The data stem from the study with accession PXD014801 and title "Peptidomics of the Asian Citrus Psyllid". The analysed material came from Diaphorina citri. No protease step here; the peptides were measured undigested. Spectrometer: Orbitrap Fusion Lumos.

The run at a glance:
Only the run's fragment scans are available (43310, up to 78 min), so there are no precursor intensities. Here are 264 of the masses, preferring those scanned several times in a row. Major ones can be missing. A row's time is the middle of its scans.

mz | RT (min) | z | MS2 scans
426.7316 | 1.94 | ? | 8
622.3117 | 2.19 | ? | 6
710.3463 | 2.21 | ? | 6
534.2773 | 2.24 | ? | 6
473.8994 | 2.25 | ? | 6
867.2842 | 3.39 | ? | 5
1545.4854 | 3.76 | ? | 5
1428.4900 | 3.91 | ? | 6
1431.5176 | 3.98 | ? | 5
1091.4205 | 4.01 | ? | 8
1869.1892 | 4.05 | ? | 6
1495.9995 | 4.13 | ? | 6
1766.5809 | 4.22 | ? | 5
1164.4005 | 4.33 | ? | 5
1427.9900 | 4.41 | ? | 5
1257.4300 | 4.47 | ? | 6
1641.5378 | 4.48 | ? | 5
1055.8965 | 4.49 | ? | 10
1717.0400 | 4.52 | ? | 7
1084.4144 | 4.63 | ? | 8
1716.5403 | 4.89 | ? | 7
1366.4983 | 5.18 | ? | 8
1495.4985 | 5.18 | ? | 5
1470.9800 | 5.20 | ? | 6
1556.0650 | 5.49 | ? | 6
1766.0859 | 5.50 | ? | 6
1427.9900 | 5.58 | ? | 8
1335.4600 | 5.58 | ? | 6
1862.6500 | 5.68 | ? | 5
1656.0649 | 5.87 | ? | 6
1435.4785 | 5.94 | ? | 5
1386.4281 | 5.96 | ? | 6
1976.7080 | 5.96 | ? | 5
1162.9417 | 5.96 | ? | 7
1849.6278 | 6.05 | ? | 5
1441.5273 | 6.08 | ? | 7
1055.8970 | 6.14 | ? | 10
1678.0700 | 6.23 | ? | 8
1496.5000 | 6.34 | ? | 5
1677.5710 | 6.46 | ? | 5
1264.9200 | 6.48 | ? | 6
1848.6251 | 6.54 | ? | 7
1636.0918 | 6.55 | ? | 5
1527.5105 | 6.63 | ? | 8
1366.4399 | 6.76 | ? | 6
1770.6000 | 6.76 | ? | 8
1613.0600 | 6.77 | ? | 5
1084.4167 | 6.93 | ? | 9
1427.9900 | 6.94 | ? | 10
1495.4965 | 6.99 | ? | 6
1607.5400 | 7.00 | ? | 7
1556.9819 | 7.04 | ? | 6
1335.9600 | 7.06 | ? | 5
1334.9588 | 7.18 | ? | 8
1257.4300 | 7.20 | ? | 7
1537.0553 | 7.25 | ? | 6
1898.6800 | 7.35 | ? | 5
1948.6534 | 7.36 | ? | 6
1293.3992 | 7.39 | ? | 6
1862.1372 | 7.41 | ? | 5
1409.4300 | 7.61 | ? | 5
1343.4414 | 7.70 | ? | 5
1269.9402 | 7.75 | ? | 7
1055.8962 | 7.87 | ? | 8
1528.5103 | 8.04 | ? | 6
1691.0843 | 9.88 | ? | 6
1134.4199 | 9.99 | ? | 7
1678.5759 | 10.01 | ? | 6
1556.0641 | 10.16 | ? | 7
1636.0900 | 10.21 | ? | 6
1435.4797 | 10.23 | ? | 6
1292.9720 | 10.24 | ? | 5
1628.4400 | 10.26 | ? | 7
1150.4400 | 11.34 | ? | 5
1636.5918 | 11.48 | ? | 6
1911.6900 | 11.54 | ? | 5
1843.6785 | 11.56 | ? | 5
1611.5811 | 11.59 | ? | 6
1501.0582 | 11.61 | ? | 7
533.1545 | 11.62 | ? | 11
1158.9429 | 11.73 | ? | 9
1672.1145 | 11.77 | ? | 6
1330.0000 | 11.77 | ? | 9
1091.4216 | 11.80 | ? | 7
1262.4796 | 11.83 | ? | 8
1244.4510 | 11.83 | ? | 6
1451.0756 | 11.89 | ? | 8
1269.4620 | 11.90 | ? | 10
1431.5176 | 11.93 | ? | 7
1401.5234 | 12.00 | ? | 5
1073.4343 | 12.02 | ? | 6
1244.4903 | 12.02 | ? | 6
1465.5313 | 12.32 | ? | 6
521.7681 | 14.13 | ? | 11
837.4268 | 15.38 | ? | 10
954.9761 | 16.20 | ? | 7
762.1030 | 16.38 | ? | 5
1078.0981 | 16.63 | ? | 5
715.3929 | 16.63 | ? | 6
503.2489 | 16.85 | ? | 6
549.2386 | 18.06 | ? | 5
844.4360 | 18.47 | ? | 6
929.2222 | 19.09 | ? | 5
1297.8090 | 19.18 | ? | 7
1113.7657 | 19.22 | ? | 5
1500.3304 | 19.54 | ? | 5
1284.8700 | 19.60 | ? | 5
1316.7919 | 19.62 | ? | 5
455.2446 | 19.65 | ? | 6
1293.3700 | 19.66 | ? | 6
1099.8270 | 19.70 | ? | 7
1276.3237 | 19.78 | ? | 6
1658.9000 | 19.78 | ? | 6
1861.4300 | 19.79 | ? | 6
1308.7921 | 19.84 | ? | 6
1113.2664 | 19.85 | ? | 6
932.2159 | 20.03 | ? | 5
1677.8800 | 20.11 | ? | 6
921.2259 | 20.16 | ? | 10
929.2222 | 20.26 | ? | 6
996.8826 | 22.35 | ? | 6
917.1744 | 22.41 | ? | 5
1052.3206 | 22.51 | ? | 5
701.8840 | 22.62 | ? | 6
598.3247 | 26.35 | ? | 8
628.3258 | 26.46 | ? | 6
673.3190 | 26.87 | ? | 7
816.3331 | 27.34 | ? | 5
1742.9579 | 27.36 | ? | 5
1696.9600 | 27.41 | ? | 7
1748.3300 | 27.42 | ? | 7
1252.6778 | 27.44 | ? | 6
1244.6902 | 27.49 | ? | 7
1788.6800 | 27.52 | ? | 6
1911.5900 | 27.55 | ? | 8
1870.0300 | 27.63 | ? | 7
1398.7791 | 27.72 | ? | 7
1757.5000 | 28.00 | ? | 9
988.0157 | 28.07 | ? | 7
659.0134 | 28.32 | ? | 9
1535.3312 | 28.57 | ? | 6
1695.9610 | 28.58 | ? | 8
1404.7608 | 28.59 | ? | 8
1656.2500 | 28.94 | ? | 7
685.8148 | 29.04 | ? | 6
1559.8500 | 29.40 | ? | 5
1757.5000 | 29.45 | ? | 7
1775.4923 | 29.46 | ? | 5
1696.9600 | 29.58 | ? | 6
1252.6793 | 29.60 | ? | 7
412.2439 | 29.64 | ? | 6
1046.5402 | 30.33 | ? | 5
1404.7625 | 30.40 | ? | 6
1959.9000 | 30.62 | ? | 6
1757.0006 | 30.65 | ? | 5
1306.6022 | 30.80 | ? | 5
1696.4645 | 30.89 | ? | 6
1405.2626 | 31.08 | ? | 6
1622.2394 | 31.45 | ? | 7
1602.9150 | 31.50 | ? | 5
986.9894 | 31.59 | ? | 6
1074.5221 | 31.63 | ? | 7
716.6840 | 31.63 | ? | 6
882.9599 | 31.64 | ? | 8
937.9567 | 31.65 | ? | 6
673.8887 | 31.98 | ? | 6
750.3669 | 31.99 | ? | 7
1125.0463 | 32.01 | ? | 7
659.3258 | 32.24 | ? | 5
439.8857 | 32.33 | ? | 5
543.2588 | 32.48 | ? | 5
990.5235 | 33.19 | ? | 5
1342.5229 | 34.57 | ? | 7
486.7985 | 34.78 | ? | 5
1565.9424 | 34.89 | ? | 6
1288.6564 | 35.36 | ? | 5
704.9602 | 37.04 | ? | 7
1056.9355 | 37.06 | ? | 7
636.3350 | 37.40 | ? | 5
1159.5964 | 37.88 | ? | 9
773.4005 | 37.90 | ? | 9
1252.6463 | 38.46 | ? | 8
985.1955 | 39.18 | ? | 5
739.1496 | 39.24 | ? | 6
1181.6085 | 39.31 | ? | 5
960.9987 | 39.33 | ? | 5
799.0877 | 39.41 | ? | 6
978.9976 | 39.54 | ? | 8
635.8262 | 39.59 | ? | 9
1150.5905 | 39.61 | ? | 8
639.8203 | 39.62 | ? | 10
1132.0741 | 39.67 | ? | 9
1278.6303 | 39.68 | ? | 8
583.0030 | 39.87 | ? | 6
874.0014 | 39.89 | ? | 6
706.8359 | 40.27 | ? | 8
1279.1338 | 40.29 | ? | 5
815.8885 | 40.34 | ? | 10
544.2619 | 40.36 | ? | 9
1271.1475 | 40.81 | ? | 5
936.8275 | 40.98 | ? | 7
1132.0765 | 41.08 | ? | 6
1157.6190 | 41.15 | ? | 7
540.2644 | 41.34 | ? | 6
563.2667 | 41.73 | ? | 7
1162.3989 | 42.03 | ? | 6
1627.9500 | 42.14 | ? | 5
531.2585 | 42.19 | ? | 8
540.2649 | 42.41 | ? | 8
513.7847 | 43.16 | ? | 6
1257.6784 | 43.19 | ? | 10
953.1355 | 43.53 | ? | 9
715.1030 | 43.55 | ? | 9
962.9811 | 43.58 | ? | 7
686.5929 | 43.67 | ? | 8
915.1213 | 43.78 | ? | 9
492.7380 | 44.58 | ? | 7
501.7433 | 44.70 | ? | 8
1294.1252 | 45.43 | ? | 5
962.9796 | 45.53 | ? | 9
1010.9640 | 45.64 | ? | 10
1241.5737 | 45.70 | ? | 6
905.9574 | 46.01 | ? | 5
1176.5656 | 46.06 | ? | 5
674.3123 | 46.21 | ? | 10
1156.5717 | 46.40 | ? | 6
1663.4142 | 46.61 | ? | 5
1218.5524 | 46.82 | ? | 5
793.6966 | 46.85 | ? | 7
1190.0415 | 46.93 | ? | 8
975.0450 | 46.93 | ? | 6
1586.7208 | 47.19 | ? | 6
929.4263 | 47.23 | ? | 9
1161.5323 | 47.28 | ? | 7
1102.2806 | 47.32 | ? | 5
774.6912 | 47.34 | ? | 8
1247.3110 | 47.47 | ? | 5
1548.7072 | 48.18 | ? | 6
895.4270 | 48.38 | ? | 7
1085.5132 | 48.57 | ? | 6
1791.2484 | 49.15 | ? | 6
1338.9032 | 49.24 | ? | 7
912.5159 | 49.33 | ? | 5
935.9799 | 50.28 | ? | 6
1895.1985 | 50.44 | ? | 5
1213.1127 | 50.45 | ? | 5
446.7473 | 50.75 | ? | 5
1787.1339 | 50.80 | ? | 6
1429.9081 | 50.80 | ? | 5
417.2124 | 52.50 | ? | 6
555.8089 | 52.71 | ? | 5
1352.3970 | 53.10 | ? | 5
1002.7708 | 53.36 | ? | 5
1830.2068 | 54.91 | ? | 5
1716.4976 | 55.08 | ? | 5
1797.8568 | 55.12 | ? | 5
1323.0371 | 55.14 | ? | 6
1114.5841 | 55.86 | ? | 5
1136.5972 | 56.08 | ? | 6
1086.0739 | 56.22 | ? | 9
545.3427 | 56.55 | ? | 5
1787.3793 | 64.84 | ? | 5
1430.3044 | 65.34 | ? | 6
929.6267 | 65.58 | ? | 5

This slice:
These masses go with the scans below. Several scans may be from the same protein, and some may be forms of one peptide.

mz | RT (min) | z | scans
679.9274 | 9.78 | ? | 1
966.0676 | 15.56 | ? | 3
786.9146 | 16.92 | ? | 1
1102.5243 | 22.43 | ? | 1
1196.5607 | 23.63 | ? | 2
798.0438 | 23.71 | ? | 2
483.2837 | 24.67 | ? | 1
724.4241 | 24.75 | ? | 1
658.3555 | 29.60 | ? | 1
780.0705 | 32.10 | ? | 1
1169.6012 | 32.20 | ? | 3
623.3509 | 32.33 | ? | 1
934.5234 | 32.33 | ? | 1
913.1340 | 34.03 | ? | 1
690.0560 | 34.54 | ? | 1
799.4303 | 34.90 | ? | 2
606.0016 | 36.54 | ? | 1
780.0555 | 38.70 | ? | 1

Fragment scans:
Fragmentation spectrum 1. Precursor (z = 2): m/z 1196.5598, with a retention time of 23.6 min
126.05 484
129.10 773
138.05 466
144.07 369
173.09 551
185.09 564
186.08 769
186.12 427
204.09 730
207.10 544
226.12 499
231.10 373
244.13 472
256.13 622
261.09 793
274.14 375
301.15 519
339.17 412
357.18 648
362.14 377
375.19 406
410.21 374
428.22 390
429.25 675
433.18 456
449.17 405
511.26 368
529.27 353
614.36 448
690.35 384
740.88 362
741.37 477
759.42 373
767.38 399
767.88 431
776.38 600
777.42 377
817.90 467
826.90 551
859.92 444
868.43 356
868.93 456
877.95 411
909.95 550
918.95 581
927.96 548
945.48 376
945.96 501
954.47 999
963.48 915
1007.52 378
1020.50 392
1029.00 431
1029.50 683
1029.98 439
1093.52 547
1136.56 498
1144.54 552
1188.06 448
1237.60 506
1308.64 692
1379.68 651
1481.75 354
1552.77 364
Annotation:
m/z 173.09: TA internal
m/z 186.12: b2
m/z 207.10: y2
m/z 231.10: TE internal
m/z 244.13: KD internal
m/z 256.13: TAT-H2O internal
m/z 261.09: ME internal
m/z 274.14: TAT internal
m/z 301.15: b3
m/z 362.14: MET internal
m/z 375.19: TATT internal
m/z 429.25: b4
m/z 433.18: TAME internal
m/z 449.17: y4-H2O
m/z 614.36: b6
m/z 690.35: b13²⁺
m/z 740.88: b14²⁺
m/z 759.42: b7-H2O
m/z 767.38: b15-H2O²⁺
m/z 767.88: b15-NH3²⁺
m/z 776.38: b15²⁺
m/z 777.42: b7
m/z 817.90: b16-H2O²⁺
m/z 826.90: b16²⁺
m/z 868.43: b17-H2O²⁺
m/z 868.93: b17-NH3²⁺
m/z 918.95: b18-H2O²⁺
m/z 927.96: b18²⁺
m/z 954.47: b19-H2O²⁺
m/z 963.48: b19²⁺
m/z 1007.52: b9
m/z 1020.50: b20-NH3²⁺
m/z 1029.00: b20²⁺
m/z 1029.50: b20²⁺+i
m/z 1093.52: b21²⁺
m/z 1136.56: b10
m/z 1188.06: parent-NH3²⁺
m/z 1237.60: b11
m/z 1308.64: b12
m/z 1379.68: b13
Best candidate: GKDKGKYTEETAATATTTAMETS
Probability: 0.99

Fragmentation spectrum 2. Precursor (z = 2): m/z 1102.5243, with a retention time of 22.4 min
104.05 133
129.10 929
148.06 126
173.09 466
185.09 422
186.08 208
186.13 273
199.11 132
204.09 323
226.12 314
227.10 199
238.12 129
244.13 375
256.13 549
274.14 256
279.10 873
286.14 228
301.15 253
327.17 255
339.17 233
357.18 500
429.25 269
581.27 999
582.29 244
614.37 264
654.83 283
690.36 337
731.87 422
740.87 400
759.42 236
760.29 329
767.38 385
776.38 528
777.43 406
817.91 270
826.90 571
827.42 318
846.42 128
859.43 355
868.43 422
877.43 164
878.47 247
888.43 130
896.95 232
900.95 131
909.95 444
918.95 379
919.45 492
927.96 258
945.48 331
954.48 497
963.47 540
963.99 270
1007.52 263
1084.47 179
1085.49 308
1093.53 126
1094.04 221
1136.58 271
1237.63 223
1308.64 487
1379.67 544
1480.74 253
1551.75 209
Against scan 1, the neutral mass is about 188.07 Da lighter. Recurring here: that scan's b12, b13, b13²⁺, b14²⁺, b15²⁺, b16²⁺, b18²⁺ and b19²⁺.
Annotation:
m/z 104.05: immonium M
m/z 148.06: y1
m/z 173.09: TA internal
m/z 186.13: b2
m/z 244.13: KD internal
m/z 256.13: TAT-H2O internal
m/z 274.14: TAT internal
m/z 279.10: y2
m/z 301.15: b3
m/z 429.25: b4
m/z 614.37: b6
m/z 654.83: b12²⁺
m/z 690.36: b13²⁺
m/z 731.87: b14-H2O²⁺
m/z 740.87: b14²⁺
m/z 759.42: b7-H2O
m/z 767.38: b15-H2O²⁺
m/z 776.38: b15²⁺
m/z 777.43: b7
m/z 817.91: b16-H2O²⁺
m/z 826.90: b16²⁺
m/z 868.43: b17-H2O²⁺
m/z 877.43: b17²⁺
m/z 878.47: b8
m/z 918.95: b18-H2O²⁺
m/z 919.45: b18-NH3²⁺
m/z 927.96: b18²⁺
m/z 954.48: b19-H2O²⁺
m/z 963.47: b19²⁺
m/z 1007.52: b9
m/z 1093.53: parent-H2O²⁺
m/z 1094.04: parent-H2O²⁺+i
m/z 1136.58: b10
m/z 1237.63: b11
m/z 1308.64: b12
m/z 1379.67: b13
m/z 1480.74: b14
m/z 1551.75: b15
Best candidate: GKDKGKYTEETAATATTTAME
Probability: 0.99

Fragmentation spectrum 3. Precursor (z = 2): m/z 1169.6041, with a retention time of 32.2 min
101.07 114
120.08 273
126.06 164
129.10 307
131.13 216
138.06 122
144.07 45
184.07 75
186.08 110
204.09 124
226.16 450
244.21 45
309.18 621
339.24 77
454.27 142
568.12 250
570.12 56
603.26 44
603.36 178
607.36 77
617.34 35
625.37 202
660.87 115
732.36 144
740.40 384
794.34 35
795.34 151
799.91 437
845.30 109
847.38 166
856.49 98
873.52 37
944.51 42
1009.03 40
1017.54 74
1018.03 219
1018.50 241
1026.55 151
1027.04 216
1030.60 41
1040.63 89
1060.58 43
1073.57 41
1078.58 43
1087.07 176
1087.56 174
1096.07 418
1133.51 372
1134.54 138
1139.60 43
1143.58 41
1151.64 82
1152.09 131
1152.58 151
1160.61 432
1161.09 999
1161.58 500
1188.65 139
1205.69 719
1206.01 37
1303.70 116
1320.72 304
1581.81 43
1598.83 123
Annotation:
m/z 101.07: immonium Q
m/z 120.08: immonium F
m/z 226.16: PK internal
m/z 339.24: PKI internal
m/z 603.36: y10²⁺
m/z 607.36: b6-H2O
m/z 617.34: PKIDY internal
m/z 625.37: b6
m/z 660.87: y11²⁺
m/z 740.40: b7
m/z 799.91: y13²⁺
m/z 856.49: y7-NH3
m/z 873.52: y7
m/z 1009.03: b18²⁺
m/z 1017.54: y17-H2O²⁺
m/z 1018.03: y17-NH3²⁺
m/z 1018.50: b9
m/z 1026.55: y17²⁺
m/z 1027.04: y17²⁺+i
m/z 1060.58: y9-NH3
m/z 1087.07: b19²⁺
m/z 1133.51: b10
m/z 1160.61: parent-H2O²⁺
m/z 1161.09: parent-NH3²⁺
m/z 1188.65: y10-NH3
m/z 1205.69: y10
m/z 1303.70: y11-NH3
m/z 1320.72: y11
m/z 1581.81: y13-NH3
m/z 1598.83: y13
Best candidate: ASQPKIDYDDKGFPLGQRRF
Probability: 0.90

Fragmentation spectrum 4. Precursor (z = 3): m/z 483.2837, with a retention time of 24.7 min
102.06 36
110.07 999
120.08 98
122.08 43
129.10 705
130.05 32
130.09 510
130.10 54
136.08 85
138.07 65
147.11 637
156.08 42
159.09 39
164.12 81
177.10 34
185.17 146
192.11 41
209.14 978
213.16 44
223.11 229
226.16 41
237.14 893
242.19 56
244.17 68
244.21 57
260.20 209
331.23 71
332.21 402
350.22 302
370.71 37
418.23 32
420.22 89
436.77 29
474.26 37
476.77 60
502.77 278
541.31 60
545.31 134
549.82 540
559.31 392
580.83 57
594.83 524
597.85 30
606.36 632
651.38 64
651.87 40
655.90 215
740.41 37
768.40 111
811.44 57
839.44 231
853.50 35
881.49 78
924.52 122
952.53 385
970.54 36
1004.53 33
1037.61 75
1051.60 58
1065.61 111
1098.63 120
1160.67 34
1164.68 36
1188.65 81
Annotation:
m/z 102.06: immonium E
m/z 110.07: immonium H
m/z 129.10: y1-H2O
m/z 130.09: y1-NH3
m/z 147.11: y1
m/z 185.17: VI-CO internal
m/z 209.14: a2
m/z 213.16: VI internal
m/z 237.14: b2
m/z 242.19: y2-H2O
m/z 260.20: y2
m/z 331.23: y3
m/z 332.21: b3-H2O
m/z 350.22: b3
m/z 436.77: y8²⁺
m/z 474.26: b8²⁺
m/z 502.77: b9²⁺
m/z 541.31: y10-NH3²⁺
m/z 549.82: y10²⁺
m/z 559.31: b10²⁺
m/z 594.83: b11²⁺
m/z 597.85: y11-NH3²⁺
m/z 606.36: y11²⁺
m/z 655.90: y12²⁺
m/z 1004.53: b9
m/z 1098.63: y10
m/z 1188.65: b11
Best candidate: HVIPERSQGLALK
Probability: 0.99

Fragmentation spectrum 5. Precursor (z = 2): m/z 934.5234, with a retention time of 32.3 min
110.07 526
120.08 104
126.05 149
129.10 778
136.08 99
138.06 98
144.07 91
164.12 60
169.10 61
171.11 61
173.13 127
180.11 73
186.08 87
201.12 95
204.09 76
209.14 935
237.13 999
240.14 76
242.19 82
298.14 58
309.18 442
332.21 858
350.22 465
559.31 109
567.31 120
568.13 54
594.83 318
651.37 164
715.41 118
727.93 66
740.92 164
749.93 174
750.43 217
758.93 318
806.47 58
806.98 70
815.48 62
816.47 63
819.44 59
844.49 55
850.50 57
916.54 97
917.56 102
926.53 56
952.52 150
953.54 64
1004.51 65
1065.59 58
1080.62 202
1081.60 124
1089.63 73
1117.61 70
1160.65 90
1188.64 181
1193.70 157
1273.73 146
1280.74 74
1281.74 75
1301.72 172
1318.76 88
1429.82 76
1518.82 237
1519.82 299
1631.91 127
Against scan 4, the neutral mass is about 420.20 Da heavier. Shared peaks include that scan's b2, b3, b9, b10²⁺, b11 and b11²⁺. Shifted by that mass, divided by the ion's charge: that scan's y1 to 567.31 (y5 here), y10 to 1518.82 (y14 here), y11²⁺ to 816.47 (y15²⁺ here).
Annotation:
m/z 110.07: immonium H
m/z 136.08: immonium Y
m/z 171.11: GL internal
m/z 173.13: SI-CO internal
m/z 201.12: SI internal
m/z 209.14: a2
m/z 237.13: b2
m/z 242.19: LK internal
m/z 332.21: b3-H2O
m/z 350.22: b3
m/z 559.31: b10²⁺
m/z 567.31: y5
m/z 594.83: b11²⁺
m/z 651.37: b12²⁺
m/z 715.41: b13²⁺
m/z 749.93: b14-H2O²⁺
m/z 750.43: b14-NH3²⁺
m/z 758.93: b14²⁺
m/z 806.47: b15-H2O²⁺
m/z 806.98: b15-H2O²⁺+i
m/z 815.48: b15²⁺
m/z 816.47: y15²⁺
m/z 819.44: b7
m/z 1004.51: b9
m/z 1117.61: b10
m/z 1160.65: a11
m/z 1188.64: b11
m/z 1273.73: a12
m/z 1301.72: b12
m/z 1429.82: b13
m/z 1518.82: y14
m/z 1519.82: y14+i
m/z 1631.91: y15
Best candidate: HVIPERSQGLALKSIGY
Probability: 0.99

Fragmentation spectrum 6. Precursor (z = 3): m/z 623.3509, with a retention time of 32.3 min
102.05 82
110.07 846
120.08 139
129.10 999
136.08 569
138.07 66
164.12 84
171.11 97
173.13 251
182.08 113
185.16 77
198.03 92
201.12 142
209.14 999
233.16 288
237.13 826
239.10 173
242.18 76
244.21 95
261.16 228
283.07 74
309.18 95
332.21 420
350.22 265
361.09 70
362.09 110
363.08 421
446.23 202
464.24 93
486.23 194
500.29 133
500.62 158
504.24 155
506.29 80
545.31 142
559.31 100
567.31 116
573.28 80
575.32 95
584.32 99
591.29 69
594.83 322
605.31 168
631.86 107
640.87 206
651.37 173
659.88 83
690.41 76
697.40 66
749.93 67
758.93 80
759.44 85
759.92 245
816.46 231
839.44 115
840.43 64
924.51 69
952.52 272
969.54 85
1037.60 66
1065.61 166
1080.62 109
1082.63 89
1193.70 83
The same neutral mass as scan 5, in a different charge state and at about the same time. Recurring here: scan 5's b2, b3, b10²⁺, b11²⁺, b12²⁺, b14²⁺, y5 and y15²⁺.
Annotation:
m/z 102.05: immonium E
m/z 110.07: immonium H
m/z 136.08: immonium Y
m/z 171.11: GL internal
m/z 173.13: SI-CO internal
m/z 182.08: y1
m/z 201.12: SI internal
m/z 209.14: a2
m/z 237.13: b2
m/z 239.10: y2
m/z 242.18: LK internal
m/z 332.21: b3-H2O
m/z 350.22: b3
m/z 559.31: b10²⁺
m/z 567.31: y5
m/z 594.83: b11²⁺
m/z 651.37: b12²⁺
m/z 749.93: b14-H2O²⁺
m/z 758.93: b14²⁺
m/z 759.92: y14²⁺
m/z 816.46: y15²⁺
Best candidate: HVIPERSQGLALKSIGY
Probability: 0.99

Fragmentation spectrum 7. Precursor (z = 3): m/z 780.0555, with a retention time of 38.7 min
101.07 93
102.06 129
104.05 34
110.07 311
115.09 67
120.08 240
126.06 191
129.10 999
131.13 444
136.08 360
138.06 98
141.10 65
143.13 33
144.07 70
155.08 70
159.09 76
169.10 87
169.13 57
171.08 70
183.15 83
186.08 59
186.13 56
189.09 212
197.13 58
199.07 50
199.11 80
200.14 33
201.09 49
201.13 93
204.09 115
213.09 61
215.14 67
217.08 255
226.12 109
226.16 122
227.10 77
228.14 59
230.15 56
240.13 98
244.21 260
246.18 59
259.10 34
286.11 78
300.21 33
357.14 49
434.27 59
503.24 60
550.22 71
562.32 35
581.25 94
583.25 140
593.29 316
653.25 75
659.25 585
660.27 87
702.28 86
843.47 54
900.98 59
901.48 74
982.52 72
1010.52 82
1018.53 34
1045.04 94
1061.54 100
Annotation:
m/z 101.07: immonium Q
m/z 102.06: immonium E
m/z 136.08: immonium Y
m/z 189.09: a2
m/z 199.07: b2-H2O
m/z 217.08: b2
m/z 246.18: y2
m/z 286.11: b3-H2O
m/z 357.14: b4-H2O
m/z 434.27: y4
m/z 562.32: y5
m/z 653.25: b6
m/z 843.47: y15²⁺
m/z 900.98: y16²⁺
m/z 901.48: y16²⁺+i
m/z 982.52: y17²⁺
m/z 1061.54: y19²⁺
Best candidate: SESAYDAQRAVEEQIVQSTKV
Probability: 0.90

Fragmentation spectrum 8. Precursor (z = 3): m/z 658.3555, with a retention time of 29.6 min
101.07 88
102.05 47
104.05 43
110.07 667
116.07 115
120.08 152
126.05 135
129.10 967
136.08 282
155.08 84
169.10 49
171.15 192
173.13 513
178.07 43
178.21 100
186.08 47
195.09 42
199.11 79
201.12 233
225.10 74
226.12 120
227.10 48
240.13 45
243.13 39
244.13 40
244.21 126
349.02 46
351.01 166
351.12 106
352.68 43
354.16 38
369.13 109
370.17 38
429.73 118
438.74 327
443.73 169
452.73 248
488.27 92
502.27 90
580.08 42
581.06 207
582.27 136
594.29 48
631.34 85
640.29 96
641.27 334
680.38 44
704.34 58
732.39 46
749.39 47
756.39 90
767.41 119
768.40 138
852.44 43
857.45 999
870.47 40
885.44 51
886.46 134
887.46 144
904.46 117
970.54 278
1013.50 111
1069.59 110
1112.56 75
Annotation:
m/z 101.07: immonium Q
m/z 102.05: immonium E
m/z 110.07: immonium H
m/z 173.13: a2
m/z 195.09: HG internal
m/z 199.11: PE-CO internal
m/z 201.12: b2
m/z 225.10: SH internal
m/z 227.10: PE internal
m/z 443.73: b9-H2O²⁺
m/z 452.73: b9²⁺
m/z 502.27: b10²⁺
m/z 631.34: y6
m/z 680.38: b7
m/z 732.39: y14²⁺
m/z 749.39: b8-H2O
m/z 767.41: b8
m/z 857.45: y8
m/z 886.46: b9-H2O
m/z 887.46: b9-H2O+i
m/z 904.46: b9
m/z 970.54: y9
m/z 1069.59: y10
Best candidate: SLATHGLSHVIPERSQGLA
Probability: 0.90

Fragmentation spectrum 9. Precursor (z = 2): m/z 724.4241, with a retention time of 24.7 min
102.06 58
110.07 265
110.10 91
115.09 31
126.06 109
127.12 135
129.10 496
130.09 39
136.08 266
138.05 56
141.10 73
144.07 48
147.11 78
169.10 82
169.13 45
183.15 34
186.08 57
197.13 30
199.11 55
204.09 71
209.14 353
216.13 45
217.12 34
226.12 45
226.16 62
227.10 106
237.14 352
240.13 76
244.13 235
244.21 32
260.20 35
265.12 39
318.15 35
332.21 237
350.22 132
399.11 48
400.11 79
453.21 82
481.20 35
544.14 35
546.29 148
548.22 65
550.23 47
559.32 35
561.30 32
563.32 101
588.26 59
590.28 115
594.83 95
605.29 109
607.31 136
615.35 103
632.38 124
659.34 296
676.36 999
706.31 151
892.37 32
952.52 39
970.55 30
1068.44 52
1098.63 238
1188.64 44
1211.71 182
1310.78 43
The same neutral mass as scan 4, in a different charge state and at about the same time. Recurring here: scan 4's b2, b3, b10²⁺, b11, b11²⁺, y1, y2 and y10.
Annotation:
m/z 102.06: immonium E
m/z 110.07: immonium H
m/z 129.10: y1-H2O
m/z 130.09: y1-NH3
m/z 147.11: y1
m/z 209.14: a2
m/z 237.14: b2
m/z 260.20: y2
m/z 332.21: b3-H2O
m/z 350.22: b3
m/z 559.32: b10²⁺
m/z 594.83: b11²⁺
m/z 1098.63: y10
m/z 1188.64: b11
m/z 1211.71: y11
m/z 1310.78: y12
Best candidate: HVIPERSQGLALK
Probability: 0.99

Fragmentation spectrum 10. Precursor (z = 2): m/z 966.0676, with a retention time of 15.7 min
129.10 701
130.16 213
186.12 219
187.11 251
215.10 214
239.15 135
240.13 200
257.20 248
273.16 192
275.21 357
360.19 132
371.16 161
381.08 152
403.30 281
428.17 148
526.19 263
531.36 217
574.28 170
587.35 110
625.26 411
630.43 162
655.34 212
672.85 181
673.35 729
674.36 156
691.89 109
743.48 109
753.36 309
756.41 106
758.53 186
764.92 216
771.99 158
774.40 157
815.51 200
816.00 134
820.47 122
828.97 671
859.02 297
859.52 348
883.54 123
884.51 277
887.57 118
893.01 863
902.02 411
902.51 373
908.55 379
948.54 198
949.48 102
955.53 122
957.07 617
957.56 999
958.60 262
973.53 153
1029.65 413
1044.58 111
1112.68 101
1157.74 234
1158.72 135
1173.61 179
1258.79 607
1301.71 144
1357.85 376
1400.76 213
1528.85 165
Annotation:
m/z 129.10: y1-H2O
m/z 186.12: GK internal
m/z 187.11: a2
m/z 215.10: b2
m/z 257.20: y2-H2O
m/z 273.16: SGK internal
m/z 275.21: y2
m/z 360.19: SSGK internal
m/z 371.16: b4-H2O
m/z 403.30: y3
m/z 428.17: b5-H2O
m/z 531.36: y4
m/z 574.28: b6
m/z 630.43: y5
m/z 655.34: b7-H2O
m/z 673.35: b7
m/z 691.89: b14-H2O²⁺
m/z 743.48: y13²⁺
m/z 756.41: b15-NH3²⁺
m/z 758.53: y6
m/z 764.92: b15²⁺
m/z 771.99: y14²⁺
m/z 774.40: b8
m/z 815.51: y15²⁺
m/z 820.47: b16-NH3²⁺
m/z 828.97: b16²⁺
m/z 859.02: y16²⁺
m/z 859.52: y16²⁺+i
m/z 884.51: b17-NH3²⁺
m/z 887.57: y7
m/z 893.01: b17²⁺
m/z 902.51: b9
m/z 908.55: y17²⁺
m/z 955.53: b10-H2O
m/z 957.07: parent-H2O²⁺
m/z 957.56: parent-NH3²⁺
m/z 958.60: y8
m/z 973.53: b10
m/z 1029.65: y9
m/z 1044.58: b11
m/z 1157.74: y10
m/z 1173.61: b12
m/z 1258.79: y11
m/z 1301.71: b13
m/z 1357.85: y12
m/z 1400.76: b14
m/z 1528.85: b15
Best candidate: DVSSGKVTKAAEKVQKKK
Probability: 0.99

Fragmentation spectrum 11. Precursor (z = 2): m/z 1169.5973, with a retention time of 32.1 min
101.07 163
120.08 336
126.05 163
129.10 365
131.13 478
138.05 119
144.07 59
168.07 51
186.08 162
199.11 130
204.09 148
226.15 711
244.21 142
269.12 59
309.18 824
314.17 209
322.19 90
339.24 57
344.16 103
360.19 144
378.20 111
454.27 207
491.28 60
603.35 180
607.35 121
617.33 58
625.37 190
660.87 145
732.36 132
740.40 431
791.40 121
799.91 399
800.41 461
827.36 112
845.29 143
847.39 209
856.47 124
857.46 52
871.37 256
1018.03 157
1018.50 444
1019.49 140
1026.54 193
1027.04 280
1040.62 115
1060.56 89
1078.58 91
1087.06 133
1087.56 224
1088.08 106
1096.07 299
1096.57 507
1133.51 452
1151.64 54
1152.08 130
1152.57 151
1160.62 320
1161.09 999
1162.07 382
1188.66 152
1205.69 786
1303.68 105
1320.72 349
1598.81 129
Same precursor as scan 3 and at about the same time. Recurring here: scan 3's b19²⁺, y10, y10²⁺, y11, y11²⁺, y13, y13²⁺ and y17²⁺.
Annotation:
m/z 101.07: immonium Q
m/z 120.08: immonium F
m/z 226.15: PK internal
m/z 269.12: b3-H2O
m/z 322.19: y2
m/z 339.24: PKI internal
m/z 454.27: PKID internal
m/z 603.35: y10²⁺
m/z 607.35: b6-H2O
m/z 617.33: PKIDY internal
m/z 625.37: b6
m/z 660.87: y11²⁺
m/z 732.36: PKIDYD internal
m/z 740.40: b7
m/z 791.40: y13-NH3²⁺
m/z 799.91: y13²⁺
m/z 800.41: y13²⁺+i
m/z 856.47: y7-NH3
m/z 1018.03: y17-NH3²⁺
m/z 1018.50: b9
m/z 1026.54: y17²⁺
m/z 1027.04: y17²⁺+i
m/z 1060.56: y9-NH3
m/z 1087.06: b19²⁺
m/z 1087.56: b19²⁺+i
m/z 1133.51: b10
m/z 1161.09: parent-NH3²⁺
m/z 1188.66: y10-NH3
m/z 1205.69: y10
m/z 1303.68: y11-NH3
m/z 1320.72: y11
m/z 1598.81: y13
Best candidate: ASQPKIDYDDKGFPLGQRRF
Probability: 0.90

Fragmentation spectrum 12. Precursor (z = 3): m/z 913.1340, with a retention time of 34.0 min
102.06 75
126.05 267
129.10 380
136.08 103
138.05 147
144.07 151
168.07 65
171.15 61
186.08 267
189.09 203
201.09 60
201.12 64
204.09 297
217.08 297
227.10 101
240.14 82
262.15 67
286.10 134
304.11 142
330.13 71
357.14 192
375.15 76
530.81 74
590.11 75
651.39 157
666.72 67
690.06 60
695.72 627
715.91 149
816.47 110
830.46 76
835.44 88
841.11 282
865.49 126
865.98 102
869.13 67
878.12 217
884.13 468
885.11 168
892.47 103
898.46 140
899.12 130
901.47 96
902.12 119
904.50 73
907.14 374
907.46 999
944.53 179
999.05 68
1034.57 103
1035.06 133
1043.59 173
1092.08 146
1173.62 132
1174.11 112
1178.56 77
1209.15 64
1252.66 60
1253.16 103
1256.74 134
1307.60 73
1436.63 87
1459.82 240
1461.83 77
Annotation:
m/z 102.06: immonium E
m/z 136.08: immonium Y
m/z 189.09: a2
m/z 217.08: b2
m/z 262.15: y2
m/z 286.10: b3-H2O
m/z 304.11: b3
m/z 357.14: b4-H2O
m/z 375.15: b4
m/z 530.81: y9²⁺
m/z 651.39: y11²⁺
m/z 715.91: y12²⁺
m/z 816.47: y7-NH3
m/z 841.11: y22³⁺
m/z 865.49: y15²⁺
m/z 884.13: y23³⁺
m/z 907.14: parent-H2O³⁺
m/z 907.46: parent-NH3³⁺
m/z 944.53: y8-NH3
m/z 999.05: y17-NH3²⁺
m/z 1034.57: y18-NH3²⁺
m/z 1043.59: y9-NH3
m/z 1092.08: y19-NH3²⁺
m/z 1173.62: y20-NH3²⁺
m/z 1178.56: b11
m/z 1209.15: y21-NH3²⁺
m/z 1252.66: y22-NH3²⁺
m/z 1253.16: y22-NH3²⁺+i
m/z 1307.60: b12
m/z 1436.63: b13
Best candidate: SESAYDAQRAVEEQIVQSTKVRRS
Probability: 0.90

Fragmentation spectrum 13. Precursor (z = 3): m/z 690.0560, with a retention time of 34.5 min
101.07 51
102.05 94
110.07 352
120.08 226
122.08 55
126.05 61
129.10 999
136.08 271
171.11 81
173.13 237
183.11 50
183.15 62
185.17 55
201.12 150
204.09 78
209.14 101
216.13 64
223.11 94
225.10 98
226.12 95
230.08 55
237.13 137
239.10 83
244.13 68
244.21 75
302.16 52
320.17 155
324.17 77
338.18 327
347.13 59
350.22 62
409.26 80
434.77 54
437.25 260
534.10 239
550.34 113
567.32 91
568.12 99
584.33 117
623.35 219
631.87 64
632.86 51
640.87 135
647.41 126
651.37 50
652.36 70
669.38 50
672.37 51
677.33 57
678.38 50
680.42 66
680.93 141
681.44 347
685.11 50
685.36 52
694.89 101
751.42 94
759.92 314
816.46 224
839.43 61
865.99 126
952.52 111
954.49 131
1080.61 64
Relative to scan 5, this peptide measures about 200.11 Da heavier. Recurring here: scan 5's y5 and y15²⁺. Shifted by that mass, divided by the ion's charge: scan 5's b2 to 437.25 (b4 here), b3 to 550.34 (b5 here), b11²⁺ to 694.89 (b13²⁺ here).
Annotation:
m/z 101.07: immonium Q
m/z 102.05: immonium E
m/z 110.07: immonium H
m/z 136.08: immonium Y
m/z 173.13: a2
m/z 183.11: b2-H2O
m/z 201.12: b2
m/z 239.10: y2
m/z 320.17: b3-H2O
m/z 324.17: SHV internal
m/z 338.18: b3
m/z 350.22: HVI internal
m/z 409.26: a4
m/z 437.25: b4
m/z 550.34: b5
m/z 567.32: y5
m/z 623.35: y17³⁺
m/z 652.36: y18³⁺
m/z 694.89: b13²⁺
m/z 751.42: y7
m/z 759.92: y14²⁺
m/z 816.46: y15²⁺
m/z 865.99: y16²⁺
Best candidate: LSHVIPERSQGLALKSIGY
Probability: 0.90

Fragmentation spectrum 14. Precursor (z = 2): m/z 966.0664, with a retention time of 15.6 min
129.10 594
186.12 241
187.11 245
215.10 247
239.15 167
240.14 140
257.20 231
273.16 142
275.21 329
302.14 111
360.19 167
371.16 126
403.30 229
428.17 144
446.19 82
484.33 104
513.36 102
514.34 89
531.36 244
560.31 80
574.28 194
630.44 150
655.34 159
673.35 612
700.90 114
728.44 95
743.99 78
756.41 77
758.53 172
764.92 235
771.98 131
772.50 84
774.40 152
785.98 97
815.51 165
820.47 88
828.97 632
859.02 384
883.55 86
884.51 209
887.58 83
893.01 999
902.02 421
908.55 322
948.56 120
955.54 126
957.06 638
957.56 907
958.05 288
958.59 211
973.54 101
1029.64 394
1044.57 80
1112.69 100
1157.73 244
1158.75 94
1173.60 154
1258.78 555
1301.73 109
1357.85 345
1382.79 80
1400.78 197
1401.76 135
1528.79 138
The same precursor as scan 10 and at about the same time. Shared peaks include scan 10's y9, y10, y11, y12, y14²⁺, y15²⁺, y16²⁺ and y17²⁺.
Annotation:
m/z 129.10: y1-H2O
m/z 186.12: GK internal
m/z 187.11: a2
m/z 215.10: b2
m/z 273.16: SGK internal
m/z 275.21: y2
m/z 302.14: b3
m/z 360.19: SSGK internal
m/z 371.16: b4-H2O
m/z 403.30: y3
m/z 428.17: b5-H2O
m/z 446.19: b5
m/z 514.34: y4-NH3
m/z 531.36: y4
m/z 574.28: b6
m/z 630.44: y5
m/z 655.34: b7-H2O
m/z 673.35: b7
m/z 700.90: b14²⁺
m/z 756.41: b15-NH3²⁺
m/z 758.53: y6
m/z 764.92: b15²⁺
m/z 771.98: y14²⁺
m/z 774.40: b8
m/z 815.51: y15²⁺
m/z 820.47: b16-NH3²⁺
m/z 828.97: b16²⁺
m/z 859.02: y16²⁺
m/z 884.51: b17-NH3²⁺
m/z 887.58: y7
m/z 893.01: b17²⁺
m/z 908.55: y17²⁺
m/z 955.54: b10-H2O
m/z 957.06: parent-H2O²⁺
m/z 957.56: parent-NH3²⁺
m/z 958.59: y8
m/z 973.54: b10
m/z 1029.64: y9
m/z 1044.57: b11
m/z 1157.73: y10
m/z 1173.60: b12
m/z 1258.78: y11
m/z 1301.73: b13
m/z 1357.85: y12
m/z 1382.79: b14-H2O
m/z 1400.78: b14
Best candidate: DVSSGKVTKAAEKVQKKK
Probability: 0.99

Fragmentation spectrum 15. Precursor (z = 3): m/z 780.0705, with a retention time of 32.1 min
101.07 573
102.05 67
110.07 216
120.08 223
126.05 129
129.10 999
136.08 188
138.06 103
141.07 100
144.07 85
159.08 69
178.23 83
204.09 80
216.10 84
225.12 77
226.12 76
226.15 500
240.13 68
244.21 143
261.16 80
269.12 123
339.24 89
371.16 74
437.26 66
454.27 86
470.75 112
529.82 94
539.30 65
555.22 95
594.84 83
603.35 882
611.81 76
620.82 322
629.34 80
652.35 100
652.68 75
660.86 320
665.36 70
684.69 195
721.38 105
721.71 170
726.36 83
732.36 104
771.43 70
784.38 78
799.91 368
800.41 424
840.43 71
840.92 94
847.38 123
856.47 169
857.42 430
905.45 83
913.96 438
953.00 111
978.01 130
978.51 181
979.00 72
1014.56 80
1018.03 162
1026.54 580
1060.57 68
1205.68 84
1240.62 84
The same neutral mass as scan 3, at another charge and at about the same time. Recurring here: scan 3's y10, y10²⁺, y11²⁺, y13²⁺ and y17²⁺.
Annotation:
m/z 101.07: immonium Q
m/z 120.08: immonium F
m/z 136.08: immonium Y
m/z 141.07: b2-H2O
m/z 159.08: b2
m/z 216.10: SQ internal
m/z 226.12: QP internal
m/z 226.15: PK internal
m/z 269.12: b3-H2O
m/z 339.24: PKI internal
m/z 437.26: y7²⁺
m/z 454.27: PKID internal
m/z 539.30: y9²⁺
m/z 594.84: y10-NH3²⁺
m/z 603.35: y10²⁺
m/z 652.35: y11-NH3²⁺
m/z 660.86: y11²⁺
m/z 684.69: y17³⁺
m/z 732.36: PKIDYD internal
m/z 799.91: y13²⁺
m/z 800.41: y13²⁺+i
m/z 856.47: y7-NH3
m/z 857.42: y14²⁺
m/z 905.45: y15-NH3²⁺
m/z 913.96: y15²⁺
m/z 978.01: y16²⁺
m/z 978.51: y16²⁺+i
m/z 1018.03: y17-NH3²⁺
m/z 1026.54: y17²⁺
m/z 1060.57: y9-NH3
m/z 1205.68: y10
Best candidate: ASQPKIDYDDKGFPLGQRRF
Probability: 0.99

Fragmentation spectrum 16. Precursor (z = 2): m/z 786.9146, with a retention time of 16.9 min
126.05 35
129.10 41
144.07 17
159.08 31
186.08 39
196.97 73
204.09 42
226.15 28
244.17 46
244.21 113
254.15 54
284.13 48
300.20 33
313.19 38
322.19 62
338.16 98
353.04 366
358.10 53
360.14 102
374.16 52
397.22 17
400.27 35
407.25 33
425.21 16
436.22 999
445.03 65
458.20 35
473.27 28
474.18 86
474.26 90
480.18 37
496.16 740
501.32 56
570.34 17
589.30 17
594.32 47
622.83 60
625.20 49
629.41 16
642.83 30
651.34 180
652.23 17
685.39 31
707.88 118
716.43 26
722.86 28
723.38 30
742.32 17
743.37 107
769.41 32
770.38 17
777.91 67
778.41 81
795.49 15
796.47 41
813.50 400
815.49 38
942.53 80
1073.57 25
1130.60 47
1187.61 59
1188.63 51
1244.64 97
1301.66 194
Annotation:
m/z 129.10: y1-H2O
m/z 159.08: b2
m/z 226.15: y2-H2O
m/z 244.17: y2
m/z 254.15: b3-H2O
m/z 313.19: PSK internal
m/z 400.27: y3
m/z 425.21: b6-H2O
m/z 501.32: y4
m/z 570.34: PSKTR internal
m/z 594.32: y11²⁺
m/z 622.83: y12²⁺
m/z 629.41: y5
m/z 642.83: y13-NH3²⁺
m/z 651.34: y13²⁺
m/z 707.88: y14²⁺
m/z 716.43: y6
m/z 742.32: b9-H2O
m/z 777.91: parent-H2O²⁺
m/z 778.41: parent-NH3²⁺
m/z 795.49: y7-H2O
m/z 796.47: y7-NH3
m/z 813.50: y7
m/z 942.53: y8
m/z 1073.57: y9
m/z 1130.60: y10
m/z 1187.61: y11
m/z 1244.64: y12
m/z 1301.66: y13
Best candidate: GTIGGGGMEPSKTRPK
Probability: 0.99

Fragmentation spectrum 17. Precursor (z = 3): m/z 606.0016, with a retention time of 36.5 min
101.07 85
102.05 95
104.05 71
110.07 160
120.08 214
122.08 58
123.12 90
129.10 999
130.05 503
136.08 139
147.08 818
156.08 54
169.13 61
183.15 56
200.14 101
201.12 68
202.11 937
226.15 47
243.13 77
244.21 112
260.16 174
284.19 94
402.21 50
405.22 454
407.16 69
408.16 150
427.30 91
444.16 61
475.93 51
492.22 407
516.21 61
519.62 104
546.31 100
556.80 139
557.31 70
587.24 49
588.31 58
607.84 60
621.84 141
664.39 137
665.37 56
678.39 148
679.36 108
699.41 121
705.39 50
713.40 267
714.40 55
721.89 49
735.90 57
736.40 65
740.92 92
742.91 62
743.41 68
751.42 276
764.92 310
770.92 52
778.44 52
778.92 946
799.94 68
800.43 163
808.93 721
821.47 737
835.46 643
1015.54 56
Annotation:
m/z 101.07: immonium Q
m/z 102.05: immonium E
m/z 104.05: immonium M
m/z 120.08: immonium F
m/z 130.05: y1-NH3
m/z 147.08: y1
m/z 200.14: b2
m/z 243.13: y2-NH3
m/z 260.16: y2
m/z 713.40: b13²⁺
m/z 751.42: y13²⁺
m/z 778.92: b14²⁺
m/z 808.93: y14²⁺
m/z 835.46: b15²⁺
Best candidate: AKDVRFGPEVRGLMLQ
Probability: 0.90

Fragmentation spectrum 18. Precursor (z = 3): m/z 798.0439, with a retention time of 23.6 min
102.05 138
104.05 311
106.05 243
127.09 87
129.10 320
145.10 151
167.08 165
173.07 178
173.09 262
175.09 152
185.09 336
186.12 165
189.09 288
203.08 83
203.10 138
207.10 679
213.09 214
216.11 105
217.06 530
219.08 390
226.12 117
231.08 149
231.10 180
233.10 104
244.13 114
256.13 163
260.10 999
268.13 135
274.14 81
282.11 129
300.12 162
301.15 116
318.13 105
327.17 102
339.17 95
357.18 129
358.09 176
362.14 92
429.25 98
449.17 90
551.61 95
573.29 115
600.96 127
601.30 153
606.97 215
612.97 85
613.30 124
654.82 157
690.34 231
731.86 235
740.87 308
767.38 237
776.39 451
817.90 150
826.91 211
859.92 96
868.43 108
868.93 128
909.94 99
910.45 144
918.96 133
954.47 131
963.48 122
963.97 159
The same neutral mass as scan 1, at another charge and at about the same time. Recurring here: scan 1's b3, b4, b13²⁺, b14²⁺, b15²⁺, b16²⁺, b19²⁺ and y2.
Annotation:
m/z 102.05: immonium E
m/z 104.05: immonium M
m/z 106.05: y1
m/z 186.12: b2
m/z 189.09: y2-H2O
m/z 207.10: y2
m/z 226.12: TAA-H2O internal
m/z 244.13: TAA internal
m/z 256.13: TAT-H2O internal
m/z 274.14: TAT internal
m/z 301.15: b3
m/z 318.13: y3-H2O
m/z 362.14: MET internal
m/z 429.25: b4
m/z 449.17: y4-H2O
m/z 654.82: b12²⁺
m/z 690.34: b13²⁺
m/z 731.86: b14-H2O²⁺
m/z 740.87: b14²⁺
m/z 767.38: b15-H2O²⁺
m/z 776.39: b15²⁺
m/z 817.90: b16-H2O²⁺
m/z 826.91: b16²⁺
m/z 868.43: b17-H2O²⁺
m/z 868.93: b17-H2O²⁺+i
m/z 918.96: b18-H2O²⁺
m/z 954.47: b19-H2O²⁺
m/z 963.48: b19²⁺
m/z 963.97: b19²⁺+i
Best candidate: GKDKGKYTEETAATATTTAMETS
Probability: 0.99

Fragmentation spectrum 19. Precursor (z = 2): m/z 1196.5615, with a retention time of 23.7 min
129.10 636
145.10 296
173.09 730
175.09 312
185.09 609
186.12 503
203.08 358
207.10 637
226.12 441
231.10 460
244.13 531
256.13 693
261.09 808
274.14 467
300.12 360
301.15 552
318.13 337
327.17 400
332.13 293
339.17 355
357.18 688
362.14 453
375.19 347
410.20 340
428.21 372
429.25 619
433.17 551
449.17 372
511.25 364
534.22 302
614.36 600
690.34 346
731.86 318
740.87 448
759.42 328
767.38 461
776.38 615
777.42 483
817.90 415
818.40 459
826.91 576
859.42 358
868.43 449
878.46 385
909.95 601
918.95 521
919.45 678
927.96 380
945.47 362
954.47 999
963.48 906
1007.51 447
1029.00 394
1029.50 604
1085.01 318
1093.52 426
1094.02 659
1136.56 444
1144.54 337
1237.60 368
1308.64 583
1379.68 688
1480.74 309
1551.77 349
Same neutral mass as scan 18, in a different charge state and at about the same time. Shared peaks include scan 18's b3, b4, b13²⁺, b14²⁺, b15²⁺, b16²⁺, b19²⁺ and y2.
Annotation:
m/z 145.10: TA-CO internal
m/z 173.09: TA internal
m/z 175.09: AM-CO internal
m/z 186.12: b2
m/z 203.08: AM internal
m/z 207.10: y2
m/z 231.10: TE internal
m/z 244.13: KD internal
m/z 256.13: TAT-H2O internal
m/z 261.09: ME internal
m/z 274.14: TAT internal
m/z 301.15: b3
m/z 318.13: y3-H2O
m/z 332.13: AME internal
m/z 362.14: MET internal
m/z 375.19: TATT internal
m/z 429.25: b4
m/z 433.17: TAME internal
m/z 449.17: y4-H2O
m/z 614.36: b6
m/z 690.34: b13²⁺
m/z 731.86: b14-H2O²⁺
m/z 740.87: b14²⁺
m/z 759.42: b7-H2O
m/z 767.38: b15-H2O²⁺
m/z 776.38: b15²⁺
m/z 777.42: b7
m/z 817.90: b16-H2O²⁺
m/z 818.40: b16-NH3²⁺
m/z 826.91: b16²⁺
m/z 868.43: b17-H2O²⁺
m/z 878.46: b8
m/z 918.95: b18-H2O²⁺
m/z 919.45: b18-NH3²⁺
m/z 927.96: b18²⁺
m/z 954.47: b19-H2O²⁺
m/z 963.48: b19²⁺
m/z 1007.51: b9
m/z 1029.00: b20²⁺
m/z 1029.50: b20²⁺+i
m/z 1085.01: b21-NH3²⁺
m/z 1093.52: b21²⁺
m/z 1094.02: b21²⁺+i
m/z 1136.56: b10
m/z 1237.60: b11
m/z 1308.64: b12
m/z 1379.68: b13
m/z 1480.74: b14
m/z 1551.77: b15
Best candidate: GKDKGKYTEETAATATTTAMETS
Probability: 0.99

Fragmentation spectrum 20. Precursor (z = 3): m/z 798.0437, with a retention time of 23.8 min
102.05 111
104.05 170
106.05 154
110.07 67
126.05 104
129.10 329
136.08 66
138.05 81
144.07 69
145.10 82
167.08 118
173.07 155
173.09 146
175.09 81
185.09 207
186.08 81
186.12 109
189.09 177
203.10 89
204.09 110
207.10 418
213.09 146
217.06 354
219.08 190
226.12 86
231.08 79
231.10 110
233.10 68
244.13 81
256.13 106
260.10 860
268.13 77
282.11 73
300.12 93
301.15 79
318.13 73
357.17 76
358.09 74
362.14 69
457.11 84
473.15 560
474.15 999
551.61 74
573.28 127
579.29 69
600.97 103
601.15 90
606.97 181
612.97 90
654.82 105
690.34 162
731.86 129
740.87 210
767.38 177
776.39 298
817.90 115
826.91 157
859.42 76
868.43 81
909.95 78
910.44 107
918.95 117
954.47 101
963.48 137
Same precursor as scan 18 and at about the same time. Recurring here: that scan's b12²⁺, b13²⁺, b14²⁺, b15²⁺, b16²⁺, b19²⁺, y1 and y2.
Annotation:
m/z 102.05: immonium E
m/z 104.05: immonium M
m/z 106.05: y1
m/z 136.08: immonium Y
m/z 186.12: b2
m/z 189.09: y2-H2O
m/z 207.10: y2
m/z 226.12: TAA-H2O internal
m/z 244.13: TAA internal
m/z 301.15: b3
m/z 318.13: y3-H2O
m/z 362.14: MET internal
m/z 654.82: b12²⁺
m/z 690.34: b13²⁺
m/z 731.86: b14-H2O²⁺
m/z 740.87: b14²⁺
m/z 767.38: b15-H2O²⁺
m/z 776.39: b15²⁺
m/z 817.90: b16-H2O²⁺
m/z 826.91: b16²⁺
m/z 868.43: b17-H2O²⁺
m/z 918.95: b18-H2O²⁺
m/z 954.47: b19-H2O²⁺
m/z 963.48: b19²⁺
Best candidate: GKDKGKYTEETAATATTTAMETS
Probability: 0.90

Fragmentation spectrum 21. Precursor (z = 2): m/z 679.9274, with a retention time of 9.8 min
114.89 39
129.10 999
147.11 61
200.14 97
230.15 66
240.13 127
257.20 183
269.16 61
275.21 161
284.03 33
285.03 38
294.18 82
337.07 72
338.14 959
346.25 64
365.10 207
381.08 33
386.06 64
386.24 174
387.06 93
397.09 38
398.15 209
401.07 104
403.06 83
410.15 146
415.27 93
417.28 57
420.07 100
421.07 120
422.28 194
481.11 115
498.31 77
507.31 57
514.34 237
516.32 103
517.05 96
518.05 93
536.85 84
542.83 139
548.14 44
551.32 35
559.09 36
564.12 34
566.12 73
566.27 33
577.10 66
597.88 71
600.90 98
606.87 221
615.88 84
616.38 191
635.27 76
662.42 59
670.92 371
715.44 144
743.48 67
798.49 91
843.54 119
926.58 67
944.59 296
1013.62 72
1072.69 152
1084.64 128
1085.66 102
Annotation:
m/z 129.10: y1-H2O
m/z 147.11: y1
m/z 257.20: y2-H2O
m/z 269.16: b3-H2O
m/z 275.21: y2
m/z 346.25: y3
m/z 386.24: TKVG internal
m/z 415.27: b4
m/z 417.28: y4
m/z 422.28: y9²⁺
m/z 498.31: b5-H2O
m/z 507.31: b11²⁺
m/z 516.32: b5
m/z 536.85: y11²⁺
m/z 542.83: b12²⁺
m/z 597.88: b13-H2O²⁺
m/z 600.90: y12²⁺
m/z 606.87: b13²⁺
m/z 616.38: y7
m/z 670.92: parent-H2O²⁺
m/z 715.44: y8
m/z 743.48: b7
m/z 843.54: y9
m/z 926.58: y10-H2O
m/z 944.59: y10
m/z 1013.62: b11
m/z 1072.69: y11
m/z 1084.64: b12
Best candidate: GTKKTKVGAAAAKK
Probability: 0.99

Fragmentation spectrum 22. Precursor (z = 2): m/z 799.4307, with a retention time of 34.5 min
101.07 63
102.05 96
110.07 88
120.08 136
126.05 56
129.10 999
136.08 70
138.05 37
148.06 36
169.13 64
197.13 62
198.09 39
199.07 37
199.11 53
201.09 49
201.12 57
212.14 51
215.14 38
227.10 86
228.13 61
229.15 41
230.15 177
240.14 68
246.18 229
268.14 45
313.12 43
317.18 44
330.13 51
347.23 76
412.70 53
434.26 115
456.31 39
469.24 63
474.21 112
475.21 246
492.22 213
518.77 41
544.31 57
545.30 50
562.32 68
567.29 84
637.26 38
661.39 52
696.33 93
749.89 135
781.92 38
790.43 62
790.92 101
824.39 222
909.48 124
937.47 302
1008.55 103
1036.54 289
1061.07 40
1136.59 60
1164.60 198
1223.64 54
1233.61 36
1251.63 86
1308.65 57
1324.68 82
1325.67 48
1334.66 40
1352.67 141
Compared with scan 7, this peptide measures about 740.30 Da lighter. Shared peaks include scan 7's y2, y4 and y5.
Annotation:
m/z 101.07: immonium Q
m/z 102.05: immonium E
m/z 229.15: y2-NH3
m/z 246.18: y2
m/z 268.14: b2
m/z 317.18: STK internal
m/z 347.23: y3
m/z 412.70: b7²⁺
m/z 434.26: y4
m/z 469.24: b8²⁺
m/z 518.77: b9²⁺
m/z 544.31: y5-H2O
m/z 545.30: y5-NH3
m/z 562.32: y5
m/z 567.29: b5
m/z 661.39: y6
m/z 696.33: b6
m/z 790.43: parent-H2O²⁺
m/z 790.92: parent-NH3²⁺
m/z 824.39: b7
m/z 909.48: a8
m/z 937.47: b8
m/z 1008.55: a9
m/z 1036.54: b9
m/z 1164.60: b10
m/z 1223.64: a11
m/z 1233.61: b11-H2O
m/z 1251.63: b11
m/z 1324.68: a12
m/z 1334.66: b12-H2O
m/z 1352.67: b12
Best candidate: (-17.03)-QRAVEEQIVQSTKV
Probability: 0.99

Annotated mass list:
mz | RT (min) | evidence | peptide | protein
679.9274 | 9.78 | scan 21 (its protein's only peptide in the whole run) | GTKKTKVGAAAAKK | 40S ribosomal protein S24 (A0A1S3CWE0) (rests on one peptide)
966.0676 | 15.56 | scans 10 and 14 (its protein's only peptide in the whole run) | DVSSGKVTKAAEKVQKKK | Elongation factor 1-alpha (A0A1S3DCE5) (rests on one peptide)
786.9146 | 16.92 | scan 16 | GTIGGGGMEPSKTRPK | Aspartate, glycine, lysine and serine-rich protein (A0A3Q0IZR5)
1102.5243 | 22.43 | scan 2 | GKDKGKYTEETAATATTTAME | 60S ribosomal protein L26 (Q0PY02)
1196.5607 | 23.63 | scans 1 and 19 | GKDKGKYTEETAATATTTAMETS | 60S ribosomal protein L26 (Q0PY02)
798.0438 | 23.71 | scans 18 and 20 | GKDKGKYTEETAATATTTAMETS | 60S ribosomal protein L26 (Q0PY02)
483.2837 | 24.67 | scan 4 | HVIPERSQGLALK | Uncharacterized protein LOC103508110 isoform X1 (A0A3Q0IR07)
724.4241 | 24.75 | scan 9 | HVIPERSQGLALK | Uncharacterized protein LOC103508110 isoform X1 (A0A3Q0IR07)
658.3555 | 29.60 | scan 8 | SLATHGLSHVIPERSQGLA | Uncharacterized protein LOC103508110 isoform X1 (A0A3Q0IR07)
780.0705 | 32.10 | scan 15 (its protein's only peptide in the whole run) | ASQPKIDYDDKGFPLGQRRF | Endocuticle structural glycoprotein SgAbd-2-like (A0A1S3DGD9) (rests on one peptide)
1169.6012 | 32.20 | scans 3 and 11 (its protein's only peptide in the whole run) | ASQPKIDYDDKGFPLGQRRF | Endocuticle structural glycoprotein SgAbd-2-like (A0A1S3DGD9) (rests on one peptide)
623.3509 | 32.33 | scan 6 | HVIPERSQGLALKSIGY | Uncharacterized protein LOC103508110 isoform X1 (A0A3Q0IR07)
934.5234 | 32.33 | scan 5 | HVIPERSQGLALKSIGY | Uncharacterized protein LOC103508110 isoform X1 (A0A3Q0IR07)
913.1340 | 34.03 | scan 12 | SESAYDAQRAVEEQIVQSTKVRRS | Aspartate, glycine, lysine and serine-rich protein (A0A3Q0IZR5)
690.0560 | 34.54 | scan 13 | LSHVIPERSQGLALKSIGY | Uncharacterized protein LOC103508110 isoform X1 (A0A3Q0IR07)
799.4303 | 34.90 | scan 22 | (-17.03)-QRAVEEQIVQSTKV | Aspartate, glycine, lysine and serine-rich protein (A0A3Q0IZR5)
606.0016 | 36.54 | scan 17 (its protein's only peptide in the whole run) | AKDVRFGPEVRGLMLQ | Heat shock protein 60A (A0A3Q0IYG9) (rests on one peptide)
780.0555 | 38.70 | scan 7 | SESAYDAQRAVEEQIVQSTKV | Aspartate, glycine, lysine and serine-rich protein (A0A3Q0IZR5)

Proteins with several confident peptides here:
- Scans 1, 2, 18, 19 and 20: 2 peptides of 60S ribosomal protein L26 (LOC103522681, Q0PY02). These scans cover residues 131-153 of its 153 residues.
- Scans 4, 5, 6, 8, 9 and 13: 4 peptides of Uncharacterized protein LOC103508110 isoform X1 (LOC103508110, A0A3Q0IR07). These scans cover residues 435-459 of its 459 residues.
- Scans 7, 12, 16 and 22: 4 peptides of Aspartate, glycine, lysine and serine-rich protein (LOC103512488, A0A3Q0IZR5). These scans cover residues 515-530 and 587-610 of its 643 residues.